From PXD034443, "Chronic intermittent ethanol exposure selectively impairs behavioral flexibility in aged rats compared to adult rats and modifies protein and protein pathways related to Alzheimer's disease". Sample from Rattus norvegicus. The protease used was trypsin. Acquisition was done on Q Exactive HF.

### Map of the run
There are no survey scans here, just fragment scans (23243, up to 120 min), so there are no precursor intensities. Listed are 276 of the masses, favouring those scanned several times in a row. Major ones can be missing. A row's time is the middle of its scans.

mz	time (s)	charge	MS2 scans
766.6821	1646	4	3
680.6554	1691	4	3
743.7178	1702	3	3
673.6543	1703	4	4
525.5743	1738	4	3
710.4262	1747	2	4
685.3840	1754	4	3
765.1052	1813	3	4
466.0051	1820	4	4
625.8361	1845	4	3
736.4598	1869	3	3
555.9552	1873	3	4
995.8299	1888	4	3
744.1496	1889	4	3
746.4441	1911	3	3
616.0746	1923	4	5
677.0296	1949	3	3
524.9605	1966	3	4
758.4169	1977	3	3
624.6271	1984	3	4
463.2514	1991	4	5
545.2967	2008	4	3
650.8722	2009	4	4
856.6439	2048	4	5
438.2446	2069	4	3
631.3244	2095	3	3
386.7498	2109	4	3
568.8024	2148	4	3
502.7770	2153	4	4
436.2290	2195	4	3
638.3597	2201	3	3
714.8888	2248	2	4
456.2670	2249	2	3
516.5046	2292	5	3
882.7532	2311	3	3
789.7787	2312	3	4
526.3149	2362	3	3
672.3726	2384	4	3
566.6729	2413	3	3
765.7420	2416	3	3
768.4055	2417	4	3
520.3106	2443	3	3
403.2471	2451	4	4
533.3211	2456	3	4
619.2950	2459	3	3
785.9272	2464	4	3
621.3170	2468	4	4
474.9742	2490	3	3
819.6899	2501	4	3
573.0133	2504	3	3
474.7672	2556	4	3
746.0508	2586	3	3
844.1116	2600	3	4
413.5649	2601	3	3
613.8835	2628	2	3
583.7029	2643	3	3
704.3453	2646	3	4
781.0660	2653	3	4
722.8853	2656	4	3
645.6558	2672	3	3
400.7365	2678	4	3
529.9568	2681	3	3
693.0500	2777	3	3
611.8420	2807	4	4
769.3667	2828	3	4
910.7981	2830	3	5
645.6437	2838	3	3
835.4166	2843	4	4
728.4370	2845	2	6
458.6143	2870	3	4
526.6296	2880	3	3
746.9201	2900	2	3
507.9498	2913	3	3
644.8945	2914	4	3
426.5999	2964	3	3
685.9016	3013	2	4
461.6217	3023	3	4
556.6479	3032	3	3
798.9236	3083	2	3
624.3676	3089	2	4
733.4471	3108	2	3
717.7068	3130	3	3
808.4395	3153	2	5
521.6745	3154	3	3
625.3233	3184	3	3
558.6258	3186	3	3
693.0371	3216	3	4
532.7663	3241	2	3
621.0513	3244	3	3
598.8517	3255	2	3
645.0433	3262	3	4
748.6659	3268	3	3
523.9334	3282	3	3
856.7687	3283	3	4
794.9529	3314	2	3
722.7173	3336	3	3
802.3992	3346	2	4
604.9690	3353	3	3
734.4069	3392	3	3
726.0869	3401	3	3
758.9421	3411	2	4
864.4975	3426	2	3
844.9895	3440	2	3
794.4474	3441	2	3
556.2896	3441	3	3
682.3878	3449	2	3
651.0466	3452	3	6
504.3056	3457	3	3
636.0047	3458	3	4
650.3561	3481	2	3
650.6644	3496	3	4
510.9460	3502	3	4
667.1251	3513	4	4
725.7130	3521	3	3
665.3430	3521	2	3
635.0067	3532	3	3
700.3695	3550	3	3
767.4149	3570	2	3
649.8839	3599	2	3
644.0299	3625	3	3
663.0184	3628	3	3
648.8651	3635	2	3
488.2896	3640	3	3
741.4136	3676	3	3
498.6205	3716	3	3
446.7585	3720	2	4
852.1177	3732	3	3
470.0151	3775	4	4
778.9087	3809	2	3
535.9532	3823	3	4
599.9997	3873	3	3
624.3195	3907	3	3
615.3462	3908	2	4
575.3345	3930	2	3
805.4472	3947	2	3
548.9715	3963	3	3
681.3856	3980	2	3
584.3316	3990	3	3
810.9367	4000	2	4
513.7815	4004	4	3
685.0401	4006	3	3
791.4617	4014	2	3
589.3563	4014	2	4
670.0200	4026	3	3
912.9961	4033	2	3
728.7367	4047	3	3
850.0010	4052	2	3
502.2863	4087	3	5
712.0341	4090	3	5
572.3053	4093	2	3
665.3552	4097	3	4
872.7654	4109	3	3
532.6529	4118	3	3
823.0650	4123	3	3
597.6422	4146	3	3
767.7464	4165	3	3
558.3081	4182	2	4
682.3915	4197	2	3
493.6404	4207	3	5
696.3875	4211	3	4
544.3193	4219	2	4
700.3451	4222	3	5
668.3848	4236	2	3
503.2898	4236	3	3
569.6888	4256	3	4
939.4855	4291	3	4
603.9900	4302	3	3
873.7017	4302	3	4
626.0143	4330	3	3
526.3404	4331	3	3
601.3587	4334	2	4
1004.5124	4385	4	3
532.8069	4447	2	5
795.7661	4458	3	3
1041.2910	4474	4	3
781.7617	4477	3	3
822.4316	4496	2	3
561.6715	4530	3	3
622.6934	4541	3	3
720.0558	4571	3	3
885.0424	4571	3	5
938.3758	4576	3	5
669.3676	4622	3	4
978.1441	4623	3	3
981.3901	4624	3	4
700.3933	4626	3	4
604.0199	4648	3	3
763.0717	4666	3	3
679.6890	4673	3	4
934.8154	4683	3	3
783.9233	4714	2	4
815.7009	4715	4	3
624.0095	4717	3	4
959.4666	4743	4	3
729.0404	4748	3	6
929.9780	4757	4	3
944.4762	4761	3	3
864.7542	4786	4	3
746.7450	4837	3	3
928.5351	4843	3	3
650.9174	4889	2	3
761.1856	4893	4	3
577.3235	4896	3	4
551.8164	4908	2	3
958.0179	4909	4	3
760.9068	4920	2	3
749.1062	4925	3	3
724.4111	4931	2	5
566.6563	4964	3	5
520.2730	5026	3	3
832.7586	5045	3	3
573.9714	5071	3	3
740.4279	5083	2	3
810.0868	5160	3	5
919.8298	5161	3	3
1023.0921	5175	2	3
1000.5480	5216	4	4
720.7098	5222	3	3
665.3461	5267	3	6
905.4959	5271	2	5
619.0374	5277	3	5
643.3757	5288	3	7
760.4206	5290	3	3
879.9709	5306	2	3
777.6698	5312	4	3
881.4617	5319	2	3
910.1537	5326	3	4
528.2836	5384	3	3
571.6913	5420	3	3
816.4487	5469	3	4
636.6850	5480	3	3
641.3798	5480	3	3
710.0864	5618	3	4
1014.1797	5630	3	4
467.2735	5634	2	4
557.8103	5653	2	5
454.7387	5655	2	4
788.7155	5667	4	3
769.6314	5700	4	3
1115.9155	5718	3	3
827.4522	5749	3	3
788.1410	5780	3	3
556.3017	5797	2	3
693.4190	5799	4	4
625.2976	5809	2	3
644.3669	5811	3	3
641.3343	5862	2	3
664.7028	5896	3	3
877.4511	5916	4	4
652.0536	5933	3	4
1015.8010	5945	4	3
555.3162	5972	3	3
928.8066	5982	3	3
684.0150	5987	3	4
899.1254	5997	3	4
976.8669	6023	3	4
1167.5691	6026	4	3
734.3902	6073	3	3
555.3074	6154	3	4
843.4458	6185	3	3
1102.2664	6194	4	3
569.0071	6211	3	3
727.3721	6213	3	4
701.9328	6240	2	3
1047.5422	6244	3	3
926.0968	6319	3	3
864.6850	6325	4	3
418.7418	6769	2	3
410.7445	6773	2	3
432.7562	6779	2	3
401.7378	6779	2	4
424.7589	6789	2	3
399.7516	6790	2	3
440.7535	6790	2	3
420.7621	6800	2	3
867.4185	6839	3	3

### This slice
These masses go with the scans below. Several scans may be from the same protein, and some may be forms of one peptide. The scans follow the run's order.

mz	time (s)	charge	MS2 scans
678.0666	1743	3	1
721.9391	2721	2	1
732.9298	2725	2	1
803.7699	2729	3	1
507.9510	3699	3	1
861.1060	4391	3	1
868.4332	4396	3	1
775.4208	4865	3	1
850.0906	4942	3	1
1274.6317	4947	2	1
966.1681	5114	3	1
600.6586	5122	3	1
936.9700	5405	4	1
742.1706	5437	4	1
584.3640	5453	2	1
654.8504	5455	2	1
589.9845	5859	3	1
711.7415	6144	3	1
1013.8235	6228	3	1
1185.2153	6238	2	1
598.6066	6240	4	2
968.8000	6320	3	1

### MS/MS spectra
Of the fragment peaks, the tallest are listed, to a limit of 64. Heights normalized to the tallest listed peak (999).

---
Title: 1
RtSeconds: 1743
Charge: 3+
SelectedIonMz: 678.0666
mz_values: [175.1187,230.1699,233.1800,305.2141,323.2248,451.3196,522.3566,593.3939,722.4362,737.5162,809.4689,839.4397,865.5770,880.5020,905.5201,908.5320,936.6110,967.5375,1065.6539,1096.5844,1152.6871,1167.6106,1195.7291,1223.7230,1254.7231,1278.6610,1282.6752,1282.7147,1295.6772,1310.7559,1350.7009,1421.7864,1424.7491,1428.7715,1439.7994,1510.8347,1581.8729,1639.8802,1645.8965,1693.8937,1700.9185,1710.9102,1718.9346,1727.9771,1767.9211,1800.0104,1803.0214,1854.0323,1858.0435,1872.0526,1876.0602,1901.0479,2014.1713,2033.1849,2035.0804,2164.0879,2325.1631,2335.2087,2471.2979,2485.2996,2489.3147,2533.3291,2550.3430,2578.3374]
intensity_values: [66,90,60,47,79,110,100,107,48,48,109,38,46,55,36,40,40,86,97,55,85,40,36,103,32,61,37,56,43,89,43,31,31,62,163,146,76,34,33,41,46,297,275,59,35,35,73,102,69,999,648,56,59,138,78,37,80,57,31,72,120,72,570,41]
Hits:
1. [+304.2071]-K[+304.2071]QAESASEAAK[+304.2071] [high, 99%]
Source protein: B-cell receptor-associated protein (Bcap31, A0A0G2JXK2)
Peaks accounted for:
451.32: y1
522.36: y2
593.39: y3
722.44: y4
809.47: y5
880.50: y6
967.54: y7
1096.58: y8
1167.61: y9
1295.68: y10
737.52: b1
865.58: b2
936.61: b3
1065.65: b4
1152.69: b5
1223.72: b6
1310.76: b7
1439.80: b8
1510.83: b9
1581.87: b10
1421.79: b8-H2O
1195.73: a6
305.21: whole tag

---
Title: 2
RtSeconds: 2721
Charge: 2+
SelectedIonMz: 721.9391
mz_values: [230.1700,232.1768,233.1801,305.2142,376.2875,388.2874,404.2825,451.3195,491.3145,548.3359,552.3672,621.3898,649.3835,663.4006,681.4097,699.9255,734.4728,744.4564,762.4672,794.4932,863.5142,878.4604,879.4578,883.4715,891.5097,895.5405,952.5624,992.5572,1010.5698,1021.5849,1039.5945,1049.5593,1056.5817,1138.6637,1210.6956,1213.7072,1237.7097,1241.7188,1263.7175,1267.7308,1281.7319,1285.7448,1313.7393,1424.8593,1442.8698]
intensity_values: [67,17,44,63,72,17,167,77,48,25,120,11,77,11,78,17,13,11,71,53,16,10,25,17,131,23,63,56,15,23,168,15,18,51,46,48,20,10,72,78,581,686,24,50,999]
Hits:
1. [+304.2071]-VSGTLETK[+304.2071] [high, 99%]
Source protein: Non-selective voltage-gated ion channel VDAC2 (Vdac2, P81155)
Peaks accounted for:
451.32: y1
552.37: y2
681.41: y3
794.49: y4
895.54: y5
952.56: y6
1039.59: y7
404.28: b1
491.31: b2
548.34: b3
649.38: b4
762.47: b5
891.51: b6
992.56: b7
663.40: y3-H2O
1021.58: y7-H2O
744.46: b5-H2O
376.29: a1
621.39: a4
734.47: a5
863.51: a6
1442.87: precursor
305.21: whole tag

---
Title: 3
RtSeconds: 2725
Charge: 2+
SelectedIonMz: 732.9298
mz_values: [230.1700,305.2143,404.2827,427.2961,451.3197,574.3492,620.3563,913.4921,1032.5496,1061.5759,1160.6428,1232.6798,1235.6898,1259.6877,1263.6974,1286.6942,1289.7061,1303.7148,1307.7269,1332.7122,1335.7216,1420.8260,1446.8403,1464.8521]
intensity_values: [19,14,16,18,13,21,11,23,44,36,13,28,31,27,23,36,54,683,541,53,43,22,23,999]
Hits:
1. [+304.2071]-VSGTLETK[+304.2071] + a sodium ion in place of a proton (+21.982 Da) (site open) [low, 40%]
Source protein: Non-selective voltage-gated ion channel VDAC2 (Vdac2, P81155), if the peptide is right
Peaks accounted for:
451.32: y1
1061.58: y7
404.28: b1
913.49: b6
1464.85: precursor
305.21: whole tag

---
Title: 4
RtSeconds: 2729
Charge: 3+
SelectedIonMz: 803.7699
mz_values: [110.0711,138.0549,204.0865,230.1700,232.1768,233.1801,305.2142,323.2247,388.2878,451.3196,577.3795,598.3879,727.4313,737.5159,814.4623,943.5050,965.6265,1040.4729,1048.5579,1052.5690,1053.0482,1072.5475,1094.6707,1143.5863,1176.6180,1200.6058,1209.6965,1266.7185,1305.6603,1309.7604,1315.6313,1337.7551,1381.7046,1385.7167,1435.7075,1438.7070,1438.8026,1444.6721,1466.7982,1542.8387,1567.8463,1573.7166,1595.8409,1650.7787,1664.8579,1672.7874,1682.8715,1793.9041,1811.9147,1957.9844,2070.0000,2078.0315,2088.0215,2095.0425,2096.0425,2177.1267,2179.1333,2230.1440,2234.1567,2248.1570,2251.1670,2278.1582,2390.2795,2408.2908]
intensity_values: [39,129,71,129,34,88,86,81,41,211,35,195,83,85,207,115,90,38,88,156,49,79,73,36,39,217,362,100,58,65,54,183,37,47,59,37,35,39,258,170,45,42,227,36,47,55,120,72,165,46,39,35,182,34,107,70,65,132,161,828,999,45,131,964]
Hits:
1. [+304.2071]-K[+304.2071]VEEDGAEESEFK[+304.2071] [high, 99%]
Source protein: Unc-79 homolog, NALCN channel complex subunit (Unc79, A0A8I5ZNV0)
Peaks accounted for:
451.32: y1
598.39: y2
727.43: y3
814.46: y4
943.51: y5
1072.55: y6
1143.59: y7
1200.61: y8
1315.63: y9
1444.67: y10
1573.72: y11
1672.79: y12
737.52: b1
965.63: b3
1094.67: b4
1209.70: b5
1266.72: b6
1337.76: b7
1466.80: b8
1595.84: b9
1682.87: b10
1811.91: b11
1664.86: b10-H2O
1793.90: b11-H2O
1309.76: a7
1438.80: a8
1567.85: a9
305.21: whole tag

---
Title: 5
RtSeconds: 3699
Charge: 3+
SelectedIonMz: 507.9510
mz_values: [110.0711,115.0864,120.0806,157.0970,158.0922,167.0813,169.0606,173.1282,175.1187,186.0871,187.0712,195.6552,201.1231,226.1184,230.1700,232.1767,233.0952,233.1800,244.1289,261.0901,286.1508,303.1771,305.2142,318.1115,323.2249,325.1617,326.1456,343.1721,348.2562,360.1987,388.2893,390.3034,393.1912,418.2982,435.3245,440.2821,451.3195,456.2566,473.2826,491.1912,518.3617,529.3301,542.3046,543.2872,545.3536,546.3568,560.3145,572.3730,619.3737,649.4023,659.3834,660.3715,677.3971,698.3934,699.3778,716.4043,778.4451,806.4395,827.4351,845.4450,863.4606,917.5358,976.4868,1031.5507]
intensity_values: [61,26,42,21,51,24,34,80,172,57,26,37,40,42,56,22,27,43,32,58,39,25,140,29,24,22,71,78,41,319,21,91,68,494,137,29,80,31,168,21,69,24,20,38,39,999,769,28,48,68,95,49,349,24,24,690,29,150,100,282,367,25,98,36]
Hits:
1. [+304.2071]-LQMEGVSLGQR [high, 99%]
Source protein: Tetratricopeptide repeat protein 38 (Ttc38, D4ACL2)
Peaks accounted for:
175.12: y1
303.18: y2
360.20: y3
473.28: y4
560.31: y5
659.38: y6
716.40: y7
845.45: y8
976.49: y9
418.30: b1
546.36: b2
677.40: b3
806.44: b4
863.46: b5
158.09: y1-NH3
286.15: y2-NH3
343.17: y3-NH3
456.26: y4-NH3
542.30: y5-H2O
543.29: y5-NH3
698.39: y7-H2O
699.38: y7-NH3
827.44: y8-H2O
529.33: b2-NH3
660.37: b3-NH3
1031.55: b7-H2O
390.30: a1
518.36: a2
649.40: a3
778.45: a4
157.10: internal GV
169.06: internal EG-H2O
173.13: internal SL-CO
186.09: internal GQ
187.07: internal EG
201.12: internal SL
226.12: internal GVS-H2O
233.10: internal ME-CO
244.13: internal GVS
261.09: internal ME
318.11: internal MEG
305.21: whole tag

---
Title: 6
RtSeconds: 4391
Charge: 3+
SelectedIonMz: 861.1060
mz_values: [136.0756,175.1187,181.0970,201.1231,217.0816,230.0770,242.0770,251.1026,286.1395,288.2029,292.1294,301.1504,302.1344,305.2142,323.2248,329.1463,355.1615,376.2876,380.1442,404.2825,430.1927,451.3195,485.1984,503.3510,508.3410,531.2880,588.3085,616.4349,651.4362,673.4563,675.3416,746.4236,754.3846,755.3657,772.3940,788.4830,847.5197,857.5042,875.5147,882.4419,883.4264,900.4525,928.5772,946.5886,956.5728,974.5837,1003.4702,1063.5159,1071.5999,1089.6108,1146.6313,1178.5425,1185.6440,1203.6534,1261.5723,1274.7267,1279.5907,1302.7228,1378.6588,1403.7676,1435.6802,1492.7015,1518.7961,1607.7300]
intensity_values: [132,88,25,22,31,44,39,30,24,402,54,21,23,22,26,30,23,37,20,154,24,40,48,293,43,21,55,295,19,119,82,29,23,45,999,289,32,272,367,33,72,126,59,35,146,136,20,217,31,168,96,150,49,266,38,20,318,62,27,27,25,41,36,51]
Hits:
1. [+304.2071]-VVLGDSVDGGVTDYQPSGGADIR [high, 99%]
Source protein: Guided entry of tail-anchored proteins factor CAMLG (Camlg, Q6DGG9)
Peaks accounted for:
175.12: y1
288.20: y2
531.29: y5
588.31: y6
675.34: y7
772.39: y8
900.45: y9
1063.52: y10
1178.54: y11
1279.59: y12
1378.66: y13
1435.68: y14
1492.70: y15
1607.73: y16
404.28: b1
503.35: b2
616.43: b3
673.46: b4
788.48: b5
875.51: b6
974.58: b7
1089.61: b8
1146.63: b9
1203.65: b10
1302.72: b11
1403.77: b12
1518.80: b13
754.38: y8-H2O
755.37: y8-NH3
882.44: y9-H2O
883.43: y9-NH3
1261.57: y12-H2O
857.50: b6-H2O
956.57: b7-H2O
1071.60: b8-H2O
1185.64: b10-H2O
376.29: a1
847.52: a6
946.59: a7
1274.73: a11
201.12: internal VT
217.08: internal TD
230.08: internal DGG
286.14: internal LGD
292.13: internal YQ
302.13: internal DSV
329.15: internal VDGG
380.14: internal TDY
485.20: internal PSGGAD
136.08: immonium Y
305.21: whole tag

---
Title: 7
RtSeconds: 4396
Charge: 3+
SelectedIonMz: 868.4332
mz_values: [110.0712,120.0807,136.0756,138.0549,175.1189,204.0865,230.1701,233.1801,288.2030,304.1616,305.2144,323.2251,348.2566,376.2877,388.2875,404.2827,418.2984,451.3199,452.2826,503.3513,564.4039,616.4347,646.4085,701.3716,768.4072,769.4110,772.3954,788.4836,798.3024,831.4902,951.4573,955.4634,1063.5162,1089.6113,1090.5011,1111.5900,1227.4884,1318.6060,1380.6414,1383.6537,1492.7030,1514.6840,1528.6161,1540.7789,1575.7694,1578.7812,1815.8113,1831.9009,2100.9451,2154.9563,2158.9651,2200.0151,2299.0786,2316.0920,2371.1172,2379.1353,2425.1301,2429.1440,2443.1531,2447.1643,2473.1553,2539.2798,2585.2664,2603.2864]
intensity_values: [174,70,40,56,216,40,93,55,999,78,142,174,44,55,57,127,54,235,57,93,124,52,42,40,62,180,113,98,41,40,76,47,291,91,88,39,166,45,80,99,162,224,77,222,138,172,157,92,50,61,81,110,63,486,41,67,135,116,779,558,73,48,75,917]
Hits:
1. [+304.2071]-VVLGDSVDGGVTDYQPSGGADIR + a sodium ion in place of a proton (+21.982 Da) (site open) [low, 40%]
Source protein: Guided entry of tail-anchored proteins factor CAMLG (Camlg, Q6DGG9), if the peptide is right
Peaks accounted for:
175.12: y1
288.20: y2
772.40: y8
1063.52: y10
1514.68: y15
1815.81: y18
2100.95: y21
2200.02: y22
404.28: b1
503.35: b2
616.43: b3
788.48: b5
1089.61: b8
1540.78: b13
1831.90: b15
2316.09: b21
2299.08: b21-NH3
376.29: a1
2603.29: precursor
136.08: immonium Y
305.21: whole tag

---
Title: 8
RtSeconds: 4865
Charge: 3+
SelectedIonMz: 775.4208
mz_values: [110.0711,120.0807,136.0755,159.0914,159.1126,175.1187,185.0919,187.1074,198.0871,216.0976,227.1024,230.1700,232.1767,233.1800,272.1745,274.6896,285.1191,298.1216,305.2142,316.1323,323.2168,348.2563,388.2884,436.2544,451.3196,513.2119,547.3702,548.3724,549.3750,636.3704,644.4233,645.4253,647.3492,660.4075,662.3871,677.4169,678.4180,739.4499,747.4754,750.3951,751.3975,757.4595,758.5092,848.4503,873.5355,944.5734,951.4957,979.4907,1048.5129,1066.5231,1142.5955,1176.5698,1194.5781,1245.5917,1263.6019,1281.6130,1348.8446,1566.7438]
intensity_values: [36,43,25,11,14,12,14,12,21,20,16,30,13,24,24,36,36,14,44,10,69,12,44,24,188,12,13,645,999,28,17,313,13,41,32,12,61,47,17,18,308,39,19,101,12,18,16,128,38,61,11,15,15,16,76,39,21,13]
Hits:
1. [+304.2071]-MLSDPMSQSVADLPPK[+304.2071] [high, 99%]
Source protein: G protein-activated inward rectifier potassium channel 1 (Kcnj3, P63251)
Peaks accounted for:
451.32: y1
548.37: y2
274.69: y2++
645.43: y3
323.22: y3++
758.51: y4
873.54: y5
944.57: y6
436.25: b1
636.37: b3
751.40: b4
848.45: b5
979.49: b6
1066.52: b7
1194.58: b8
1281.61: b9
1566.74: b12
1048.51: b7-H2O
1176.57: b8-H2O
1263.60: b9-H2O
951.50: a6
159.11: internal SV-CO
187.11: internal SV
198.09: internal SQ-H2O
216.10: internal SQ
298.12: internal PMS-H2O
316.13: internal PMS
305.21: whole tag

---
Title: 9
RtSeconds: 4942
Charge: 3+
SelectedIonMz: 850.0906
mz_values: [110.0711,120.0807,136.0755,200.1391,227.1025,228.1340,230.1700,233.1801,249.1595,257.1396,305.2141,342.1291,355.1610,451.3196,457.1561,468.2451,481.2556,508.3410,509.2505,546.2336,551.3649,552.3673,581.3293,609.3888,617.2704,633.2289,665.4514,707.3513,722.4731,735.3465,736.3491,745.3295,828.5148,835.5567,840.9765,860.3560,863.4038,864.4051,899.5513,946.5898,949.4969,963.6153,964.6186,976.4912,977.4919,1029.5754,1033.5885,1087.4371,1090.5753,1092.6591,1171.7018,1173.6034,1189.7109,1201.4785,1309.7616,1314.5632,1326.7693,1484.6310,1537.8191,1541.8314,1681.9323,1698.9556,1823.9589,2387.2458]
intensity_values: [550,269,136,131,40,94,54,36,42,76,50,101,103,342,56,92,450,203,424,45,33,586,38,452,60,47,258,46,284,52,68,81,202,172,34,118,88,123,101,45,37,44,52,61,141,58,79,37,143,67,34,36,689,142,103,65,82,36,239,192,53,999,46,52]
Hits:
1. NISC[+57.0215]AAQDPEDLSTFAYITK[+304.2071] [high, 99%]
Source protein: Ankyrin repeat and sterile alpha motif domain-containing protein 1B (Anks1b, P0C6S7)
Peaks accounted for:
451.32: y1
552.37: y2
665.45: y3
828.51: y4
899.55: y5
228.13: b2
546.23: b5
617.27: b6
745.33: b7
860.36: b8
1201.48: b11
1314.56: b12
1484.63: b14-H2O
200.14: a2
342.13: internal DPE
457.16: internal DPED
120.08: immonium F
136.08: immonium Y
305.21: whole tag

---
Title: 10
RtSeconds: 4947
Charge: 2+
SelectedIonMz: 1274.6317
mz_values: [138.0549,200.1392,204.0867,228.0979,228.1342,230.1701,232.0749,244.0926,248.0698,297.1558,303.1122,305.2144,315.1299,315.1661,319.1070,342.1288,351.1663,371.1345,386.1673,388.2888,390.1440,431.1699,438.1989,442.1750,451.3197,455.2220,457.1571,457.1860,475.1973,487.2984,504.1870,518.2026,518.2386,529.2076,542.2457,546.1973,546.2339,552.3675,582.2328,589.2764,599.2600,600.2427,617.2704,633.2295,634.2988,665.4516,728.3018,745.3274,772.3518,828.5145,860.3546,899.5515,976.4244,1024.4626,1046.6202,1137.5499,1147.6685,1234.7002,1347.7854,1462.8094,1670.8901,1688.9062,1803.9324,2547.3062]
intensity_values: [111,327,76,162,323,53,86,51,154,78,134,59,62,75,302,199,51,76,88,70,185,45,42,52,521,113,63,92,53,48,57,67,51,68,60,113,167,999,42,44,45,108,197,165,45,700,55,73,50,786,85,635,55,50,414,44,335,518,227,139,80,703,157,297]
Same neutral mass as scan 9, in a different charge state and at about the same time. The peaks in common include scan 9's b6, b7, b8, y1, y2, y3, y4 and y5.
Hits:
1. NISC[+57.0215]AAQDPEDLSTFAYITK[+304.2071] [high, 99%]
Source protein: Ankyrin repeat and sterile alpha motif domain-containing protein 1B (Anks1b, P0C6S7)
Peaks accounted for:
451.32: y1
552.37: y2
665.45: y3
828.51: y4
899.55: y5
1046.62: y6
1147.67: y7
1234.70: y8
1347.79: y9
1462.81: y10
1688.91: y12
1803.93: y13
228.13: b2
315.17: b3
475.20: b4
546.23: b5
617.27: b6
745.33: b7
860.35: b8
1670.89: y12-H2O
297.16: b3-H2O
457.19: b4-H2O
529.21: b5-NH3
599.26: b6-H2O
600.24: b6-NH3
728.30: b7-NH3
200.14: a2
518.24: a5
589.28: a6
232.07: internal C[+57.0215]A
244.09: internal QD
248.07: internal SC[+57.0215]
303.11: internal C[+57.0215]AA
315.13: internal AQD
319.11: internal SC[+57.0215]A
342.13: internal DPE
386.17: internal AAQD
390.14: internal SC[+57.0215]AA
431.17: internal C[+57.0215]AAQ
457.16: internal DPED
542.25: internal PEDLS
305.21: whole tag

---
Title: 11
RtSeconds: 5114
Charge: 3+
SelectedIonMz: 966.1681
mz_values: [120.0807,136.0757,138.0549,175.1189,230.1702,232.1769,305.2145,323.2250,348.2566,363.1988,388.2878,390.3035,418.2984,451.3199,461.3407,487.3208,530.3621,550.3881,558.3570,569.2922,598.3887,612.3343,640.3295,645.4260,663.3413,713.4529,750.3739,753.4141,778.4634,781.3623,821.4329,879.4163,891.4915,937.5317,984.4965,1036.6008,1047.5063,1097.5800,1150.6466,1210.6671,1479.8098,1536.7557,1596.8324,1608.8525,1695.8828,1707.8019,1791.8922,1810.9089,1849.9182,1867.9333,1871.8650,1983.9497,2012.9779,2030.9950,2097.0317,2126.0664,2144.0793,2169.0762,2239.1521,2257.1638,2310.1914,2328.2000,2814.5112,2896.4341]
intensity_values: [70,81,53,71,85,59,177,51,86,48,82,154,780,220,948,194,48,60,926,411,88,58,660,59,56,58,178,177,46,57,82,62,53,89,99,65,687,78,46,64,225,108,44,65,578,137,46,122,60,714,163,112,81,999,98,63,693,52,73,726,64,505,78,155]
Hits:
1. [+304.2071]-LC[+47.9847]ALLYGDSEK[+304.2071]PAESGGSVTSR [fairly high, 90%]
Source protein: Glutamate decarboxylase 2 (Gad2, Q05683)
Peaks accounted for:
175.12: y1
363.20: y3
663.34: y7
750.37: y8
879.42: y9
1047.51: y11
1479.81: y12
1608.85: y13
1695.88: y14
1810.91: y15
1867.93: y16
2031.00: y17
2144.08: y18
2257.16: y19
2328.20: y20
418.30: b1
569.29: b2
640.33: b3
753.41: b4
1849.92: y16-H2O
2012.98: y17-H2O
2126.07: y18-H2O
2239.15: y19-H2O
2310.19: y20-H2O
390.30: a1
612.33: a3
530.36: internal K[+304.2071]P
136.08: immonium Y
305.21: whole tag

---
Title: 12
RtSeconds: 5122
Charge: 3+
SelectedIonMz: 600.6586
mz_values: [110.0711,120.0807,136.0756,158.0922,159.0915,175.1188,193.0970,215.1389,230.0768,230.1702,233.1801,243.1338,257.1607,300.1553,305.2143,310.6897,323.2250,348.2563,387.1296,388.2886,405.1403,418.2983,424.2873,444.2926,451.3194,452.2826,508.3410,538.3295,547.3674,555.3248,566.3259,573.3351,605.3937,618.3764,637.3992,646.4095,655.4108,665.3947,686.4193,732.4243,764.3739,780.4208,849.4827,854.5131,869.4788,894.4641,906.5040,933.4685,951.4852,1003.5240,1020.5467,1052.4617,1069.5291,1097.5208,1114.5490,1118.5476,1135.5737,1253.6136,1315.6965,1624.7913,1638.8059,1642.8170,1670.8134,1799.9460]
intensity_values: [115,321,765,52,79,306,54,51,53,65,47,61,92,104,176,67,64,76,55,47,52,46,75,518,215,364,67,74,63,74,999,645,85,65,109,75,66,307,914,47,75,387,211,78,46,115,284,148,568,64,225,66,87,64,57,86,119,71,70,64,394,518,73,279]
Hits:
1. [+304.2071]-FNVDNGYLEGLVR [high, 99%]
Source protein: ATPase H+ transporting V0 subunit D1 (Atp6v0d1, F7FFW7)
Peaks accounted for:
175.12: y1
444.29: y4
573.34: y5
686.42: y6
849.48: y7
906.50: y8
1020.55: y9
1135.57: y10
452.28: b1
566.33: b2
665.39: b3
780.42: b4
894.46: b5
951.49: b6
1114.55: b7
158.09: y1-NH3
257.16: y2-NH3
555.32: y5-H2O
1003.52: y9-NH3
1118.55: y10-NH3
933.47: b6-H2O
1097.52: b7-NH3
424.29: a1
538.33: a2
637.40: a3
215.14: internal LE-CO
230.08: internal DN
243.13: internal LE
300.16: internal LEG
120.08: immonium F
136.08: immonium Y
305.21: whole tag

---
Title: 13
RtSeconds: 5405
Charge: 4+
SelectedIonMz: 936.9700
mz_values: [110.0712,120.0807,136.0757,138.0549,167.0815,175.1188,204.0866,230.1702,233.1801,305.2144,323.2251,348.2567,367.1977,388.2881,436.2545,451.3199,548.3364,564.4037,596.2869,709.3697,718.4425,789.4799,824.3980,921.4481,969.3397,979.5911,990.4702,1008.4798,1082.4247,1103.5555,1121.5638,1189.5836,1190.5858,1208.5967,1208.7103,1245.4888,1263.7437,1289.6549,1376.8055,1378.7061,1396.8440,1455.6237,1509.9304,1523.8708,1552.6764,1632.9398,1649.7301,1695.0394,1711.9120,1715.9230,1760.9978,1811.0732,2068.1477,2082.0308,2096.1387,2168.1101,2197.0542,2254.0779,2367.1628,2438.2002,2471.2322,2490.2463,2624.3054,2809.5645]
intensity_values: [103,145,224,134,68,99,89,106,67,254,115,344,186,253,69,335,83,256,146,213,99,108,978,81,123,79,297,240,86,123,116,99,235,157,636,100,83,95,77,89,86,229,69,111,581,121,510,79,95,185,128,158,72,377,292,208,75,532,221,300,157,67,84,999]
Hits:
1. [+304.2071]-MC[+57.0215]IDPSLSVALGDK[+304.2071]PPPLYLC[+57.0215]EEC[+57.0215]SER [high, 99%]
Source protein: Unc-79 homolog, NALCN channel complex subunit (Unc79, A0A8I5ZNV0)
Peaks accounted for:
175.12: y1
969.34: y7
1082.42: y8
1245.49: y9
1455.62: y11
1552.68: y12
1649.73: y13
2082.03: y14
2197.05: y15
2254.08: y16
2367.16: y17
2438.20: y18
2624.31: y20
436.25: b1
596.29: b2
709.37: b3
824.40: b4
921.45: b5
1008.48: b6
1121.56: b7
1208.60: b8
1378.71: b10
2096.14: b14
990.47: b6-H2O
1103.56: b7-H2O
1190.59: b8-H2O
1289.65: b9-H2O
2068.15: a14
548.34: internal DK[+304.2071]
718.44: internal LGDK[+304.2071]
136.08: immonium Y
305.21: whole tag

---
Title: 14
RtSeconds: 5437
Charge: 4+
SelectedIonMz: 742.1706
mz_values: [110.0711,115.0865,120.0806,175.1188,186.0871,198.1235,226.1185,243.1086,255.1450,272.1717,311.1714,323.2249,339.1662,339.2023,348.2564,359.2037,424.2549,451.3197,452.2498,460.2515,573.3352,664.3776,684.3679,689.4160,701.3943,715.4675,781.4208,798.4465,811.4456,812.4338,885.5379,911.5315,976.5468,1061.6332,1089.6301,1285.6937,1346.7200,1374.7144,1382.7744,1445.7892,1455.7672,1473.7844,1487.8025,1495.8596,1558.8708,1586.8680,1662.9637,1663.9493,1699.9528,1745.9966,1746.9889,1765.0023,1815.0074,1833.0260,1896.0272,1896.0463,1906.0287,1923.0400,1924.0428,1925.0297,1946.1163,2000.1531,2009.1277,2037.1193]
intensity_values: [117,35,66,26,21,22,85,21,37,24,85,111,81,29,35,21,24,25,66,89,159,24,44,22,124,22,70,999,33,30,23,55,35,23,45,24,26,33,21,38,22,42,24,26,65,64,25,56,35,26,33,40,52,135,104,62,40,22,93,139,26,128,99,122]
Hits:
1. [+304.2071]-QGGLLVNFHPSILTC[+57.0215]LLPQLTSPR [fairly high, 90%]
Source protein: Cullin-associated NEDD8-dissociated protein 1 (Cand1, P97536)
Peaks accounted for:
175.12: y1
272.17: y2
359.20: y3
460.25: y4
573.34: y5
701.39: y6
798.45: y7
911.53: y8
1285.69: y11
255.15: y2-NH3
684.37: y6-NH3
781.42: y7-NH3
1815.01: y16-H2O
1662.96: b13-H2O
1663.95: b13-NH3
1765.00: b14-NH3
1924.04: b15-H2O
1925.03: b15-NH3
2037.12: b16-H2O
198.12: internal PQ-CO
226.12: internal PQ
339.20: internal LPQ
110.07: immonium H
120.08: immonium F

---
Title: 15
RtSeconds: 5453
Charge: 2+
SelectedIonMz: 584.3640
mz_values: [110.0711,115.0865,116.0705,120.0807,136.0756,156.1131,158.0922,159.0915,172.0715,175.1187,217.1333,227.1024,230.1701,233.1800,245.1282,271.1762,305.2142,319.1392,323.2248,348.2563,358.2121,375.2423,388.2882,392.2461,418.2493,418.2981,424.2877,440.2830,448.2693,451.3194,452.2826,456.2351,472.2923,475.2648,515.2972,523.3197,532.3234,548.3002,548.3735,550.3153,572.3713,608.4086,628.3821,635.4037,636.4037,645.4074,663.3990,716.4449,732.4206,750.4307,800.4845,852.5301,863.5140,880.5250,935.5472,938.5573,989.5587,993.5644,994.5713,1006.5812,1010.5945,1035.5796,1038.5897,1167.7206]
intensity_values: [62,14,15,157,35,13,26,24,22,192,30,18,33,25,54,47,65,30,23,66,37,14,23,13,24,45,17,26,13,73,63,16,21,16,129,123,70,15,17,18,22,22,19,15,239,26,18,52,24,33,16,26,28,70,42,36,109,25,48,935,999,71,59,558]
Hits:
1. [+304.2071]-FALPFLR [high, 99%]
Source protein: Beta-1,4 N-acetylgalactosaminyltransferase 1 (B4galnt1, Q10468)
Peaks accounted for:
175.12: y1
532.32: y4
645.41: y5
716.44: y6
452.28: b1
523.32: b2
636.40: b3
880.53: b5
158.09: y1-NH3
271.18: y2-NH3
418.25: y3-NH3
515.30: y4-NH3
628.38: y5-NH3
424.29: a1
608.41: a3
852.53: a5
1167.72: precursor
358.21: internal LPF
120.08: immonium F
305.21: whole tag

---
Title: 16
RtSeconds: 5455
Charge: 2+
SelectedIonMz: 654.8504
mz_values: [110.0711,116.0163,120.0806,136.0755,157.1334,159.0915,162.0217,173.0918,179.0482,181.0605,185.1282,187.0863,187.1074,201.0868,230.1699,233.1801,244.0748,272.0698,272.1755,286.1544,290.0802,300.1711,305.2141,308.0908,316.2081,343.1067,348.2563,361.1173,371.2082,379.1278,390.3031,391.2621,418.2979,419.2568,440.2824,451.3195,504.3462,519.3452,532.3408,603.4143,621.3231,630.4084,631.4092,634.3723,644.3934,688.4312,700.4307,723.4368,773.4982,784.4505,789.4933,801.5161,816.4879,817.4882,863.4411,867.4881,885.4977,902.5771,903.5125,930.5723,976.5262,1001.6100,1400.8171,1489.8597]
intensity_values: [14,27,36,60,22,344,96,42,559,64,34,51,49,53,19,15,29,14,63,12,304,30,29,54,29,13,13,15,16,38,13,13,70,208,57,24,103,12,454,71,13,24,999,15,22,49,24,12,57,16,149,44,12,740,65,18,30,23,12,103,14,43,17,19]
Hits:
1. [+304.2071]-NIVWIAEC[+57.0215] [high, 99%]
Source protein: ATPase H+ transporting V0 subunit D1 (Atp6v0d1, F7FFW7)
Peaks accounted for:
179.05: y1
308.09: y2
379.13: y3
419.26: b1
532.34: b2
631.41: b3
817.49: b4
930.57: b5
1001.61: b6
290.08: y2-H2O
361.12: y3-H2O
391.26: a1
504.35: a2
603.41: a3
789.49: a4
902.58: a5
157.13: internal IA-CO
173.09: internal AE-CO
185.13: internal IA
201.09: internal AE
272.18: internal WI-CO
286.15: internal VW
300.17: internal WI
371.21: internal WIA
159.09: immonium W
305.21: whole tag

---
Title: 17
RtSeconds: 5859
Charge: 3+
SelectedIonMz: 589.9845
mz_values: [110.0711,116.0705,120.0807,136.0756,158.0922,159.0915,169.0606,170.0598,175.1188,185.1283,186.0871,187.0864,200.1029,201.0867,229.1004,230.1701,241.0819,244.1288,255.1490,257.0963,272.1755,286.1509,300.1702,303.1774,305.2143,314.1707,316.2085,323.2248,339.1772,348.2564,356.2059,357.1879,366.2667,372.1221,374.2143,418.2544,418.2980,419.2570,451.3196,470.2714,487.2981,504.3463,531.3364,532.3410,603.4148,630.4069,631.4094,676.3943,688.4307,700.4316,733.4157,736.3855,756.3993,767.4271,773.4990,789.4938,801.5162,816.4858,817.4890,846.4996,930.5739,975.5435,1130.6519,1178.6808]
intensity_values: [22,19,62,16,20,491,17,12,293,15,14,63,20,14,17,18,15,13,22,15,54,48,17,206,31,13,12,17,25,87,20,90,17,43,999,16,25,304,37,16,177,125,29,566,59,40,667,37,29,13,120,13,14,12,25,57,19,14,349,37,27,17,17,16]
Against scan 16, this peptide measures about 459.25 Da heavier. Recurring here: that scan's b1, b2, b3, b4 and b5.
Hits:
1. [+304.2071]-NIVWIAEC[+47.9847]IAQR [fairly high, 90%]
Source protein: ATPase H+ transporting V0 subunit D1 (Atp6v0d1, F7FFW7)
Peaks accounted for:
175.12: y1
303.18: y2
374.21: y3
487.30: y4
419.26: b1
532.34: b2
631.41: b3
817.49: b4
930.57: b5
1130.65: b7
158.09: y1-NH3
286.15: y2-NH3
356.21: y3-H2O
357.19: y3-NH3
470.27: y4-NH3
504.35: a2
603.41: a3
789.49: a4
185.13: internal IA
200.10: internal AQ
201.09: internal AE
272.18: internal WI-CO
300.17: internal WI
314.17: internal IAE
159.09: immonium W
305.21: whole tag

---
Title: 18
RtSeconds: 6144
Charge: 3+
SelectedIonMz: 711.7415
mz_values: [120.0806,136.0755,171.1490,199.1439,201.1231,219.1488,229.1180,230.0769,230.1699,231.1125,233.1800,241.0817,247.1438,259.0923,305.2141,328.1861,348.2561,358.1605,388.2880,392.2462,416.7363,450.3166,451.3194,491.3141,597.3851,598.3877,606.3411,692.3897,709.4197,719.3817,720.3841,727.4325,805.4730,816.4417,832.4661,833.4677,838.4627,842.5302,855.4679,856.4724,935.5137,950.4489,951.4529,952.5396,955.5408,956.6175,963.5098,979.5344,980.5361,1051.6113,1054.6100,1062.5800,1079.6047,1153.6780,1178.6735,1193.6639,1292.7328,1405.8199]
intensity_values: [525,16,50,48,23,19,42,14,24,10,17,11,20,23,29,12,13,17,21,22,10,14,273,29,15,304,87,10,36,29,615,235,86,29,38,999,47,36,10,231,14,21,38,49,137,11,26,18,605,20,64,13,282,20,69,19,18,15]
Hits:
1. [+304.2071]-SVDNLFVVVEEFK[+304.2071] [high, 99%]
Source protein: THUMP domain containing 3 (Thumpd3, A0A8I6A2Z6)
Peaks accounted for:
451.32: y1
598.39: y2
727.43: y3
856.47: y4
955.54: y5
1054.61: y6
1153.68: y7
392.25: b1
491.31: b2
606.34: b3
720.38: b4
833.47: b5
980.54: b6
1079.60: b7
1178.67: b8
709.42: y3-H2O
838.46: y4-H2O
816.44: b5-NH3
963.51: b6-NH3
1062.58: b7-NH3
692.39: a4
805.47: a5
952.54: a6
1051.61: a7
171.15: internal VV-CO
199.14: internal VV
201.12: internal VE-CO
219.15: internal FV-CO
229.12: internal VE
230.08: internal DN
241.08: internal EE-H2O
247.14: internal FV
259.09: internal EE
328.19: internal VVE
358.16: internal VEE
120.08: immonium F
305.21: whole tag

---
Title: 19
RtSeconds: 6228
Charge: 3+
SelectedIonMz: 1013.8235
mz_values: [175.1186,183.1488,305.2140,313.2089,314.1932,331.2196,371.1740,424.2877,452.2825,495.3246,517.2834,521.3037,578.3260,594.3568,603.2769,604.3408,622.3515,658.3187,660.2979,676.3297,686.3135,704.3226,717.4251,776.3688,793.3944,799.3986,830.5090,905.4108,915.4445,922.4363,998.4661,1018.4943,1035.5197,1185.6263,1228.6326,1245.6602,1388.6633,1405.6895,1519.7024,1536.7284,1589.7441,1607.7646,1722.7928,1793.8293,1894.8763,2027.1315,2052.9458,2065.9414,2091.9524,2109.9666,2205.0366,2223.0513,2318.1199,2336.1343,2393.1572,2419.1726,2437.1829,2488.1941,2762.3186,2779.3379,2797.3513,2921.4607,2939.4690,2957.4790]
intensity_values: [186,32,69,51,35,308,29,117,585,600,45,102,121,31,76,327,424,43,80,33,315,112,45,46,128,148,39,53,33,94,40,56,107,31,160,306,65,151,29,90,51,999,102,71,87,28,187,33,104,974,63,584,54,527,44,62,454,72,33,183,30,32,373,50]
Hits:
1. [+304.2071]-FC[+47.9847]TLLGGTTADAMC[+57.0215]PILEFEADRR [fairly high, 90%]
Source protein: ATPase H+ transporting V0 subunit D1 (Atp6v0d1, F7FFW7)
Peaks accounted for:
175.12: y1
331.22: y2
517.28: y4
793.39: y6
922.44: y7
1035.52: y8
1245.66: y10
1405.69: y11
1536.73: y12
1607.76: y13
1722.79: y14
1793.83: y15
1894.88: y16
998.47: y17++
2052.95: y18
2109.97: y19
2223.05: y20
2336.13: y21
2437.18: y22
452.28: b1
603.28: b2
704.32: b3
313.21: y2-H2O
314.19: y2-NH3
776.37: y6-NH3
905.41: y7-NH3
1018.49: y8-NH3
1388.66: y11-NH3
1519.70: y12-NH3
1589.74: y13-H2O
2091.95: y19-H2O
2205.04: y20-H2O
2318.12: y21-H2O
2419.17: y22-H2O
686.31: b3-H2O
799.40: b4-H2O
424.29: a1
676.33: a3
371.17: internal C[+57.0215]PI
305.21: whole tag

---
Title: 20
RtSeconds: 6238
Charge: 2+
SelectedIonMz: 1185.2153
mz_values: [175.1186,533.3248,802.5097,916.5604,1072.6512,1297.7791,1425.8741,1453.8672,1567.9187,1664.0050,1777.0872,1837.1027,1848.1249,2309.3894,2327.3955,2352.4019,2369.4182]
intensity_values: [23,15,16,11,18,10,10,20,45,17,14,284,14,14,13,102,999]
Hits:
1. [+304.2071]-IDLRPVLGEGVPILASFLR [fairly high, 90%]
Source protein: Cullin-associated NEDD8-dissociated protein 1 (Cand1, P97536)
Peaks accounted for:
175.12: y1
916.56: y8
1072.65: y10
1567.92: y15
1837.10: y17
533.32: b2
802.51: b4
1297.78: b9
1453.87: b11
1664.01: b13
1777.09: b14
1848.12: b15
1425.87: a11
2369.42: precursor

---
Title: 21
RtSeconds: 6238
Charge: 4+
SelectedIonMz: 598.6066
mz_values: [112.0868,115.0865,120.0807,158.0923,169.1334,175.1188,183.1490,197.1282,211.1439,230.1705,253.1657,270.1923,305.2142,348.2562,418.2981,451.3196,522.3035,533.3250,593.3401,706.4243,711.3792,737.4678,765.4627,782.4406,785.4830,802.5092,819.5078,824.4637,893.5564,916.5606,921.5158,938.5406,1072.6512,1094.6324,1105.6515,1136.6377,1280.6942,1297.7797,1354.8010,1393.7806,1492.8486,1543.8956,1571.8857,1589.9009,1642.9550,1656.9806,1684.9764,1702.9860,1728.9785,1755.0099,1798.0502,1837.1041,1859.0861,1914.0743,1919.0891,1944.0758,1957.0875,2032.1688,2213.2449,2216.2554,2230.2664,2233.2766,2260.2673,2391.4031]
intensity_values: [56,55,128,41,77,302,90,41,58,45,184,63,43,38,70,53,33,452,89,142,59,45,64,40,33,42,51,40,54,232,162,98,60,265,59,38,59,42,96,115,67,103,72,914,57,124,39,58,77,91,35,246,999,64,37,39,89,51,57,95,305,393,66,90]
Hits: not identified

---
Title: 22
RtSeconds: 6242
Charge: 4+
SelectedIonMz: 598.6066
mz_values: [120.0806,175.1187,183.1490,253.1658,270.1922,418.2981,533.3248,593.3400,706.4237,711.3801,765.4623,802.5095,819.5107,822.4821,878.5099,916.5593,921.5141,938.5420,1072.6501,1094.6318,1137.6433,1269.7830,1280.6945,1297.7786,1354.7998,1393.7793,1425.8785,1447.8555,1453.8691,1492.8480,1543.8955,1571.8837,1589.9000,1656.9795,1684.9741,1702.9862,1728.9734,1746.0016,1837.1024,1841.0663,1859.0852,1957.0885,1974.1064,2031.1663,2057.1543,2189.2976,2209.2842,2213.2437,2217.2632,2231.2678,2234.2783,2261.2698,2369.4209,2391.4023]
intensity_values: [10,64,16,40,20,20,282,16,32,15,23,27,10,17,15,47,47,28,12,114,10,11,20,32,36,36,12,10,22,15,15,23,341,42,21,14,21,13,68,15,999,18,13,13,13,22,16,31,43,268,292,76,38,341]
Hits: no reliable match

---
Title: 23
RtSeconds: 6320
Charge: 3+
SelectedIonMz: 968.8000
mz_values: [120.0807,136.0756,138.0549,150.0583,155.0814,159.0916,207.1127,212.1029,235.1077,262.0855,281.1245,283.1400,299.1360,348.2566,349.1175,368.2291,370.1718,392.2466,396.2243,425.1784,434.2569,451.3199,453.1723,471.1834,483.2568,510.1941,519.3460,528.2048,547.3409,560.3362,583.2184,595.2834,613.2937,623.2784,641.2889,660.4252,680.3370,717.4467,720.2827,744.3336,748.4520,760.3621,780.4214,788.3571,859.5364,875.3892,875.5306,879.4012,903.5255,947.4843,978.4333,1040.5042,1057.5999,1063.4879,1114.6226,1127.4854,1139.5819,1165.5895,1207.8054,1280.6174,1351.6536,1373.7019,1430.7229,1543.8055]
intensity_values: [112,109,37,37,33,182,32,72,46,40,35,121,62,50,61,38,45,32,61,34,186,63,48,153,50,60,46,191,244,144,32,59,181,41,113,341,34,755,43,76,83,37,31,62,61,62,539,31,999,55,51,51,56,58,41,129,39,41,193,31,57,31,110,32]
Hits:
1. [+304.2071]-EIIGWPGGSGDGIFSP[+15.9949]GGAISNMYAM [low, 60%]
2. [+304.2071]-EIIGWPGGSGDGIFSPGGAISNM[+15.9949]YAM [very low, 30%]
The doubt is over which residue is modified.
Source protein: Glutamate decarboxylase 2 (Gad2, Q05683)
Peaks accounted for, assuming the first:
150.06: y1
1127.49: y11
434.26: b1
547.34: b2
660.43: b3
717.45: b4
903.53: b5
1057.60: b7
1114.62: b8
1373.70: b11
1430.72: b12
1543.81: b13
519.35: a2
875.53: a5
155.08: internal PG
207.11: internal FS-CO
212.10: internal PGG
235.11: internal FS
299.14: internal PGGS
471.18: internal PGGSGD
120.08: immonium F
136.08: immonium Y
159.09: immonium W

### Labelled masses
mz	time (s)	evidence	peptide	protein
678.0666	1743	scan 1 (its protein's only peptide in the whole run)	[+304.2071]-K[+304.2071]QAESASEAAK[+304.2071]	Bcap31 (rests on one peptide)
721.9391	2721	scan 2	[+304.2071]-VSGTLETK[+304.2071]	Vdac2
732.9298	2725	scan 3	[+304.2071]-VSGTLETK[+304.2071] + a sodium ion in place of a proton (+21.982 Da) (site open) (only a guess)	Vdac2, if the peptide is right
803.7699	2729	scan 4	[+304.2071]-K[+304.2071]VEEDGAEESEFK[+304.2071]	Unc79
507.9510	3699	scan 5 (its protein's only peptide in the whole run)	[+304.2071]-LQMEGVSLGQR	Ttc38 (rests on one peptide)
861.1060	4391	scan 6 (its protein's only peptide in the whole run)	[+304.2071]-VVLGDSVDGGVTDYQPSGGADIR	Camlg (rests on one peptide)
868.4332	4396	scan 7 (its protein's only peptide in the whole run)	[+304.2071]-VVLGDSVDGGVTDYQPSGGADIR + a sodium ion in place of a proton (+21.982 Da) (site open) (only a guess)	Camlg, if the peptide is right (rests on one peptide)
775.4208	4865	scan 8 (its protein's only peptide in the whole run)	[+304.2071]-MLSDPMSQSVADLPPK[+304.2071]	Kcnj3 (rests on one peptide)
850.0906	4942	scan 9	NISC[+57.0215]AAQDPEDLSTFAYITK[+304.2071]	Anks1b
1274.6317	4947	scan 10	NISC[+57.0215]AAQDPEDLSTFAYITK[+304.2071]	Anks1b
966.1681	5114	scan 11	[+304.2071]-LC[+47.9847]ALLYGDSEK[+304.2071]PAESGGSVTSR	Gad2
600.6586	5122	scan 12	[+304.2071]-FNVDNGYLEGLVR	Atp6v0d1
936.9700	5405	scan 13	[+304.2071]-MC[+57.0215]IDPSLSVALGDK[+304.2071]PPPLYLC[+57.0215]EEC[+57.0215]SER	Unc79
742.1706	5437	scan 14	[+304.2071]-QGGLLVNFHPSILTC[+57.0215]LLPQLTSPR	Cand1
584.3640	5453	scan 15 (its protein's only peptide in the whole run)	[+304.2071]-FALPFLR	B4galnt1 (rests on one peptide)
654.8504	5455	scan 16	[+304.2071]-NIVWIAEC[+57.0215]	Atp6v0d1
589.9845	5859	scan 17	[+304.2071]-NIVWIAEC[+47.9847]IAQR	Atp6v0d1
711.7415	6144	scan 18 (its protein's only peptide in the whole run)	[+304.2071]-SVDNLFVVVEEFK[+304.2071]	Thumpd3 (rests on one peptide)
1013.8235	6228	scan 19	[+304.2071]-FC[+47.9847]TLLGGTTADAMC[+57.0215]PILEFEADRR	Atp6v0d1
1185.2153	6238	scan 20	[+304.2071]-IDLRPVLGEGVPILASFLR	Cand1
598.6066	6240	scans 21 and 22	not assigned	-
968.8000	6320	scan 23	[+304.2071]-EIIGWPGGSGDGIFSP[+15.9949]GGAISNMYAM (site uncertain)	Gad2

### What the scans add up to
- Scans 4 and 13: 2 peptides of Unc-79 homolog, NALCN channel complex subunit (Unc79, A0A8I5ZNV0). These scans cover residues 349-375 and 1890-1902 of its 2707 residues.
- Scans 11 and 23: 2 peptides of Glutamate decarboxylase 2 (Gad2, Q05683). These scans cover residues 44-65 and 226-251 of its 585 residues.
- Scans 12, 16, 17 and 19: 4 peptides of ATPase H+ transporting V0 subunit D1 (Atp6v0d1, F7FFW7). These scans cover residues 9-21, 258-281 and 390-401 of its 413 residues.
- Scans 14 and 20: 2 peptides of Cullin-associated NEDD8-dissociated protein 1 (Cand1, P97536). These scans cover residues 165-188 and 642-660 of its 1230 residues.